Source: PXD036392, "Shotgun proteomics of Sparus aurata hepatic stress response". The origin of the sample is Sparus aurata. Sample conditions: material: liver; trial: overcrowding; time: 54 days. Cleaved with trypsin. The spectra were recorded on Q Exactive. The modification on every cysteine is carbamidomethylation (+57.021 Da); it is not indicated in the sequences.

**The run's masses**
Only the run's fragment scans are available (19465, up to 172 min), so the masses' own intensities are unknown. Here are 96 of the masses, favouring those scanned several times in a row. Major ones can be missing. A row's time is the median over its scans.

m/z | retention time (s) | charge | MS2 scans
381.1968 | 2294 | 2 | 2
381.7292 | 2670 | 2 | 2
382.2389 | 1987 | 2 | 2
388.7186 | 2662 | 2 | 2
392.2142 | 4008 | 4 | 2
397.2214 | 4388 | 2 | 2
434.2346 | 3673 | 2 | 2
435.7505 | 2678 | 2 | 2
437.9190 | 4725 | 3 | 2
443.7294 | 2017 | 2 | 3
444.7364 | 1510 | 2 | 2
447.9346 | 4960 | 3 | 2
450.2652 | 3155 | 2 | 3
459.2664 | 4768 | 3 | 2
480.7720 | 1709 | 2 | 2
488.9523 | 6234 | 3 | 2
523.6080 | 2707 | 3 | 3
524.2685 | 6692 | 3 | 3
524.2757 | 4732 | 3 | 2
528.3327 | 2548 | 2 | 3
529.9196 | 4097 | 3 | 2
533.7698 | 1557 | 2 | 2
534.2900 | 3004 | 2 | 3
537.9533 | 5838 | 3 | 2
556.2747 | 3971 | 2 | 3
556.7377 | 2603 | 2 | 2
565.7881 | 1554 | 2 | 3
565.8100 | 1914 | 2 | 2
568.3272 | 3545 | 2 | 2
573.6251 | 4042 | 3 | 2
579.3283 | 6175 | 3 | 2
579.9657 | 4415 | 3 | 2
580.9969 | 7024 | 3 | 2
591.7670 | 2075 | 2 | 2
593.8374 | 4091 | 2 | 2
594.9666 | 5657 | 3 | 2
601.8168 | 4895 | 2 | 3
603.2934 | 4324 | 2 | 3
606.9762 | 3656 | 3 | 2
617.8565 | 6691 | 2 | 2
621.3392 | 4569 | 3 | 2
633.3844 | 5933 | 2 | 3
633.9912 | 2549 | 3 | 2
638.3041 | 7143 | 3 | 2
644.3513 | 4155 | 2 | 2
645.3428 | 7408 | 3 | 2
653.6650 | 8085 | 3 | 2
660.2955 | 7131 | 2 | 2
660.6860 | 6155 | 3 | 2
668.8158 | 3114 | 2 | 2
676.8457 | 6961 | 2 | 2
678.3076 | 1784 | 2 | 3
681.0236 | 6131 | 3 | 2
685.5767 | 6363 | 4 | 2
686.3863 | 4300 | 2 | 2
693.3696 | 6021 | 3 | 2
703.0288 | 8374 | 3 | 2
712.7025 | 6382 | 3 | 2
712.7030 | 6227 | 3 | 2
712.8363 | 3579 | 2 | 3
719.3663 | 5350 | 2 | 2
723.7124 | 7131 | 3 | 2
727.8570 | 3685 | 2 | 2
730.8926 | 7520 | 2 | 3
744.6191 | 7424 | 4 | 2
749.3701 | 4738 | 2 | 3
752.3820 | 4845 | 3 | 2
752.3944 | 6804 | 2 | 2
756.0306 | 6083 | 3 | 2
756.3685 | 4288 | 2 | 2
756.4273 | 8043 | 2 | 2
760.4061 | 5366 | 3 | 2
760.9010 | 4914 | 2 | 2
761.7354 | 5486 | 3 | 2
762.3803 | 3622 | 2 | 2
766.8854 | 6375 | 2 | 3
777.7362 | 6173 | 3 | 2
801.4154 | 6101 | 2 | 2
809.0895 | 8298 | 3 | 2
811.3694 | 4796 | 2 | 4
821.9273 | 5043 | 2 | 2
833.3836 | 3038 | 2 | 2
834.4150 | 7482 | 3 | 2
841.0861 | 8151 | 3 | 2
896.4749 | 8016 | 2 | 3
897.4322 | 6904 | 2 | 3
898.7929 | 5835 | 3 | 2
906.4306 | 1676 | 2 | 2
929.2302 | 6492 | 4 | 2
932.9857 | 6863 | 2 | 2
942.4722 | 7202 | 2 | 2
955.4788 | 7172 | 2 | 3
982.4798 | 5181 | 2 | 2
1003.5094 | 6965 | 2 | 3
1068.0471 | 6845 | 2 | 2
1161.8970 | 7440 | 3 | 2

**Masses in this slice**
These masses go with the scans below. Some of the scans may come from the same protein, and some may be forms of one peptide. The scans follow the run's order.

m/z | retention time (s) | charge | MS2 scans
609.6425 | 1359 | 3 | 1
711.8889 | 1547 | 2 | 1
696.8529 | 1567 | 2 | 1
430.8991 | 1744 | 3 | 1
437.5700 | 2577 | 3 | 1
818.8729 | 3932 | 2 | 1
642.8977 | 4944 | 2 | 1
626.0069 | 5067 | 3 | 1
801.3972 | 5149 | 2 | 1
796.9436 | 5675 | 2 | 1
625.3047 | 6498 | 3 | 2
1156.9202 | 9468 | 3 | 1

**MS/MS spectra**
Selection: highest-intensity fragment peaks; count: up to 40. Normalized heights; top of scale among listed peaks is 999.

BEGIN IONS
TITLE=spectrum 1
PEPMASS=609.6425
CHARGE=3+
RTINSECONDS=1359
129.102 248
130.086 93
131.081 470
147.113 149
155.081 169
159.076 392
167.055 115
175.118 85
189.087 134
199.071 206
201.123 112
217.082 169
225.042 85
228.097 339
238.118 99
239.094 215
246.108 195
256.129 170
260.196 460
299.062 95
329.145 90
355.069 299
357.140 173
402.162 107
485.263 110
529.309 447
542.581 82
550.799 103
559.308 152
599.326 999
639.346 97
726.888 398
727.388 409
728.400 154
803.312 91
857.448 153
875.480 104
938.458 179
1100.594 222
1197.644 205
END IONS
Likeliest peptide: SASEPGTPPQTSKPSDLK
Reliability: 99%
Protein: Y-box binding protein 2 (YBX2, A0A671W9V7)
Annotation: 147.113 y1 | 260.196 y2 | 559.308 y5 | 875.480 y8 | 1100.594 y10 | 550.799 y10²⁺ | 1197.644 y11 | 599.326 y11²⁺ | 726.888 y14²⁺ | 159.076 b2 | 246.108 b3 | 129.102 y1-H2O | 130.086 y1-NH3 | 228.097 b3-H2O | 357.140 b4-H2O | 131.081 a2 | 155.081 int PG | 189.087 int TS | 199.071 int SE-H2O | 217.082 int SE | 238.118 int PGT-H2O | 256.129 int PGT | 639.346 int PPQTSK | 727.388 y14²⁺ M+1

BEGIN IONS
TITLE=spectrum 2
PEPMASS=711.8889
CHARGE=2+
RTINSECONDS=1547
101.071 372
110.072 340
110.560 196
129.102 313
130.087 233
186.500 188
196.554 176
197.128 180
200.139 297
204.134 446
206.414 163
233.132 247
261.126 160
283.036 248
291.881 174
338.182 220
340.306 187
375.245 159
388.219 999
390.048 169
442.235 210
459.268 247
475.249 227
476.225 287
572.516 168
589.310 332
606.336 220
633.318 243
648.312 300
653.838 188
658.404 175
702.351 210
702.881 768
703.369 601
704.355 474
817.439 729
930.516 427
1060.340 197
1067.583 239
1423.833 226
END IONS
Likeliest peptide: QVQHILASASPSGK
Reliability: 99%
Protein: Protein transport protein Sec31A (SEC31B, A0A671XY19)
Annotation: 204.134 y2 | 388.219 y4 | 475.249 y5 | 633.318 y7 | 704.355 y8 | 817.439 y9 | 930.516 y10 | 1067.583 y11 | 606.336 b5 | 129.102 y1-H2O | 130.087 y1-NH3 | 338.182 b3-H2O | 476.225 b4-NH3 | 589.310 b5-NH3 | 101.071 a1 | 200.139 a2 | 702.881 parent-H2O²⁺ | 703.369 parent-NH3²⁺ | 110.072 H immonium

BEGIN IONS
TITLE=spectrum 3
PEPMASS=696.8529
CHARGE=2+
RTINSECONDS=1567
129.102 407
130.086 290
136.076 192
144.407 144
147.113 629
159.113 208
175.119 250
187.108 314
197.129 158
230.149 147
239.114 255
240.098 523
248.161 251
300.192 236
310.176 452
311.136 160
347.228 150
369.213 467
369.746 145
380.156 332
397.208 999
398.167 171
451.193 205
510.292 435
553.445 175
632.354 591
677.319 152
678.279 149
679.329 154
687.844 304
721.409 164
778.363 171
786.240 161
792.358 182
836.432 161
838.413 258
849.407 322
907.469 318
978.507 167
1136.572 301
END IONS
Likeliest peptide: QQASAADSSSLVTK
Reliability: 99%
Protein: Mitotic spindle assembly checkpoint protein MAD1 (MAD1L1, A0A671TQT7)
Annotation: 147.113 y1 | 248.161 y2 | 347.228 y3 | 721.409 y7 | 836.432 y8 | 907.469 y9 | 978.507 y10 | 1136.572 y12 | 129.102 y1-H2O | 130.086 y1-NH3 | 230.149 y2-H2O | 239.114 b2-H2O | 240.098 b2-NH3 | 311.136 b3-NH3 | 398.167 b4-NH3 | 687.844 parent-H2O²⁺ | 300.192 int SLV

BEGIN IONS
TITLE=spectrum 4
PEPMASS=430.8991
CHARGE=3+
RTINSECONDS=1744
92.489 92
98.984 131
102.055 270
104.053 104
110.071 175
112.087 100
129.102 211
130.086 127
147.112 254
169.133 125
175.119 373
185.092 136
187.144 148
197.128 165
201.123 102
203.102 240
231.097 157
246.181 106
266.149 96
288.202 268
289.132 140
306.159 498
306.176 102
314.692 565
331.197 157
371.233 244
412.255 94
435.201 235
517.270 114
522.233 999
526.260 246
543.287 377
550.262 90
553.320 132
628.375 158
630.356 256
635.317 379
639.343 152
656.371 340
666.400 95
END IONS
Likeliest peptide: KREEILSEMR
Reliability: 99%
Protein: APOBEC1 complementation factor (A1CF, A0A671WUU6)
Annotation: 175.119 y1 | 306.159 y2 | 435.201 y3 | 522.233 y4 | 635.317 y5 | 543.287 b4 | 656.371 b5 | 289.132 y2-NH3 | 526.260 b4-NH3 | 639.343 b5-NH3 | 628.375 a5 | 201.123 int LS | 102.055 E immonium | 104.053 M immonium | 112.087 R-NH3 immonium

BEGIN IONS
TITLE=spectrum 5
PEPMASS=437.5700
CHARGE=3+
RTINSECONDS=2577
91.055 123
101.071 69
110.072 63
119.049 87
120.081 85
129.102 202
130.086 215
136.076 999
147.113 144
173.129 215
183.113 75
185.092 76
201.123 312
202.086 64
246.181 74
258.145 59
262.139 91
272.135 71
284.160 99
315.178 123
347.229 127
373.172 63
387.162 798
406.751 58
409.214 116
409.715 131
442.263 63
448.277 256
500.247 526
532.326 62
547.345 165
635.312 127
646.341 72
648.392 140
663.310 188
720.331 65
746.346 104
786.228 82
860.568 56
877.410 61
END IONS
Likeliest peptide: RDDLYTVTTVK
Reliability: 99%
Protein: omega-amidase (NIT2, A0A671VY50)
Annotation: 147.113 y1 | 246.181 y2 | 347.229 y3 | 448.277 y4 | 547.345 y5 | 648.392 y6 | 272.135 b2 | 387.162 b3 | 500.247 b4 | 663.310 b5 | 129.102 y1-H2O | 130.086 y1-NH3 | 746.346 b6-H2O | 635.312 a5 | 173.129 int TV-CO | 183.113 int TV-H2O | 201.123 int TV | 136.076 Y immonium

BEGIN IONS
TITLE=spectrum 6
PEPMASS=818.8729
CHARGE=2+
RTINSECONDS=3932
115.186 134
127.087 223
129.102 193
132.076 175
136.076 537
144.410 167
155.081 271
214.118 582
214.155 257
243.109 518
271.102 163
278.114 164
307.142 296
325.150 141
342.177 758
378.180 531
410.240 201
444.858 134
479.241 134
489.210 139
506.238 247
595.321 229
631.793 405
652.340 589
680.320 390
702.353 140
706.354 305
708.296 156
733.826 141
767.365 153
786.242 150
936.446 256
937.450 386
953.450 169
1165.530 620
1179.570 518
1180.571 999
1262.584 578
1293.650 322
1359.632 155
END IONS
Likeliest peptide: YGGPPPDWDGPPPER
Reliability: 99%
Protein: APOBEC1 complementation factor (A1CF, A0A671WUU6)
Annotation: 595.321 y5 | 652.340 y6 | 767.365 y7 | 953.450 y8 | 1165.530 y10 | 1262.584 y11 | 631.793 y11²⁺ | 1359.632 y12 | 680.320 y12²⁺ | 278.114 b3 | 708.296 int PPPDWD | 136.076 Y immonium
Further peaks fit a co-eluting peptide: VNQIGSVTESLQACK [z=2] - 214.118 b2 | 307.142 y2 | 342.177 b3 | 378.180 y3 | 506.238 y4 | 706.354 y6 | 936.446 y8 | 1179.570 y11

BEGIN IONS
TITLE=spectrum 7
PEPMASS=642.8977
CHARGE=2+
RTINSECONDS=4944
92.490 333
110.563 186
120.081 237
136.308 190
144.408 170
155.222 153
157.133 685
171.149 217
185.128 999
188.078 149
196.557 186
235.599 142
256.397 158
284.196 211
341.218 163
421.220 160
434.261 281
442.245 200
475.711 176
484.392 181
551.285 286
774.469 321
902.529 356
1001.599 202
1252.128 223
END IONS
Likeliest peptide: LAVVQLQVTSVK
Reliability: 90%
Protein: omega-amidase (NIT2, A0A671VY50)
Annotation: 434.261 y4 | 774.469 y7 | 902.529 y8 | 1001.599 y9 | 185.128 b2 | 284.196 b3 | 157.133 a2 | 341.218 int VQL

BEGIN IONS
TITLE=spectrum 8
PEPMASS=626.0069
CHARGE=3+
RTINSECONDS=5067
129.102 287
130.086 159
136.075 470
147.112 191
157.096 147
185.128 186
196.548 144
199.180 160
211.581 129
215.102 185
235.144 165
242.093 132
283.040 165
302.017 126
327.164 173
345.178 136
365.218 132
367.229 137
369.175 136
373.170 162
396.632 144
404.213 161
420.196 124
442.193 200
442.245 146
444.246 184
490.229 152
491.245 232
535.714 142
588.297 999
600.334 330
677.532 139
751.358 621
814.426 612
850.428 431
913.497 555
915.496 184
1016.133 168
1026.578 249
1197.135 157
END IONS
Likeliest peptide: KVTDGVVDVIVYPSAADK
Reliability: 99%
Protein: APOBEC1 complementation factor (A1CF, A0A671WUU6)
Annotation: 147.112 y1 | 404.213 y4 | 491.245 y5 | 588.297 y6 | 751.358 y7 | 850.428 y8 | 444.246 b4 | 600.334 b6 | 814.426 b8 | 913.497 b9 | 1026.578 b10 | 129.102 y1-H2O | 130.086 y1-NH3 | 157.096 int GV | 215.102 int VD | 327.164 int PSAA | 373.170 int VTDG | 442.193 int PSAAD | 136.075 Y immonium

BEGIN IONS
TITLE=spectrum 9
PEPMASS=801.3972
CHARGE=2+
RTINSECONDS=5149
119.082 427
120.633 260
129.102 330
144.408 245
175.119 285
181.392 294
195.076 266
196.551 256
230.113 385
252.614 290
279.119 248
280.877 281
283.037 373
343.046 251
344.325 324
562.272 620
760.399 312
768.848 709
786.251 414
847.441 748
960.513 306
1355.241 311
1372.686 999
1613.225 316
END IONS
Likeliest peptide: TQPAEDISVVSWNR
Reliability: 90%
Protein: Protein transport protein Sec31A (SEC31B, A0A671XY19)
Annotation: 175.119 y1 | 562.272 y4 | 847.441 y7 | 1372.686 y12 | 230.113 b2

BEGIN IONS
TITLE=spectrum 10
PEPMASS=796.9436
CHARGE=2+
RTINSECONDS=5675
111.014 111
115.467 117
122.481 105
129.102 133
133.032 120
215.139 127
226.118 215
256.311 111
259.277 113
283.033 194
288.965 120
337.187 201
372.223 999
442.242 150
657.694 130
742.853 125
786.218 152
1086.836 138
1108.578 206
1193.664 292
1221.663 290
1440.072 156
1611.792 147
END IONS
Likeliest peptide: DRFVFLTQTLPQK
Reliability: 60%
Protein: Carboxylesterase type B domain-containing protein (A0A671U713), if the peptide is right
Annotation: 372.223 y3 | 1108.578 b9 | 1221.663 b10 | 129.102 y1-H2O | 1193.664 a10

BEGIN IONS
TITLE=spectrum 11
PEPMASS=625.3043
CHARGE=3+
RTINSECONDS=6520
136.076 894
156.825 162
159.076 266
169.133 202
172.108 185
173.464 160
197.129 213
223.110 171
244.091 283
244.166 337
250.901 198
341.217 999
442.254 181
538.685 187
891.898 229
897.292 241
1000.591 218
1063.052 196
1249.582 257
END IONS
Likeliest peptide: DAGAPVYLYEYQYPPK
Reliability: 60%
Protein: Carboxylesterase type B domain-containing protein (A0A671U713), if the peptide is right
Annotation: 244.166 y2 | 341.217 y3 | 244.091 b3 | 159.076 a2 | 169.133 int PV-CO | 197.129 int PV | 136.076 Y immonium

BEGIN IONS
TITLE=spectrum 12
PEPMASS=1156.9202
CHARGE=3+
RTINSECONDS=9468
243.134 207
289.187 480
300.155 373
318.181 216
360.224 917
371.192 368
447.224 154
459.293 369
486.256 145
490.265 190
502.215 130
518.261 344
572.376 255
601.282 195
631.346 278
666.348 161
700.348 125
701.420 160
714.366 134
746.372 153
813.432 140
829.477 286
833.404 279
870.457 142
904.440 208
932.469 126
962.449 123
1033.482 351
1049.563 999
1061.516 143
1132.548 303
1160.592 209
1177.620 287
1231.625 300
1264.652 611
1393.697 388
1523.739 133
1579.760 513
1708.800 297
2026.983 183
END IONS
Likeliest peptide: AVEAFIDSAEVVVIGFLEGEESQGYQELVAAAK
Reliability: 99%
Protein: Endoplasmic reticulum resident protein 27 (erp27, A0A671YHN1)
Annotation: 289.187 y3 | 360.224 y4 | 459.293 y5 | 572.376 y6 | 701.420 y7 | 829.477 y8 | 1049.563 y10 | 1177.620 y11 | 1264.652 y12 | 1393.697 y13 | 1579.760 y15 | 1708.800 y16 | 300.155 b3 | 371.192 b4 | 518.261 b5 | 631.346 b6 | 746.372 b7 | 833.404 b8 | 904.440 b9 | 1033.482 b10 | 1132.548 b11 | 1231.625 b12 | 1160.592 y11-NH3 | 1061.516 y20-NH3²⁺ | 490.265 a5 | 243.134 int LE | 318.181 int IGF | 447.224 int VEAF

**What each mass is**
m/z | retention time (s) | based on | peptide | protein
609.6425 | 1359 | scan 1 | SASEPGTPPQTSKPSDLK | YBX2
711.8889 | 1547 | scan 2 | QVQHILASASPSGK | SEC31B
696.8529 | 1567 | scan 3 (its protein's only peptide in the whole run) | QQASAADSSSLVTK | MAD1L1 (rests on one peptide)
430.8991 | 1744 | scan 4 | KREEILSEMR | A1CF
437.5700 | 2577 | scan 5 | RDDLYTVTTVK | NIT2
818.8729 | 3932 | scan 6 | YGGPPPDWDGPPPER | A1CF
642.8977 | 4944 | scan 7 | LAVVQLQVTSVK | NIT2
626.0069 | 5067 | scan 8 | KVTDGVVDVIVYPSAADK | A1CF
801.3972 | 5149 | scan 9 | TQPAEDISVVSWNR | SEC31B
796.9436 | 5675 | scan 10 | DRFVFLTQTLPQK (uncertain) | Carboxylesterase type B domain-containing protein (A0A671U713), if the peptide is right
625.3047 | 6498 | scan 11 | DAGAPVYLYEYQYPPK (uncertain) | Carboxylesterase type B domain-containing protein (A0A671U713), if the peptide is right
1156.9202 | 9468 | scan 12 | AVEAFIDSAEVVVIGFLEGEESQGYQELVAAAK | erp27

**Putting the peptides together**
- Scans 2 and 9: 2 peptides of Protein transport protein Sec31A (SEC31B, A0A671XY19). These scans cover residues 166-193 of its 1206 residues.
- Scans 4, 6 and 8: 3 peptides of APOBEC1 complementation factor (A1CF, A0A671WUU6). These scans cover residues 41-55 and 149-176 of its 619 residues.
- Scans 5 and 7: 2 peptides of omega-amidase (NIT2, A0A671VY50). These scans cover residues 13-24 and 272-282 of its 286 residues.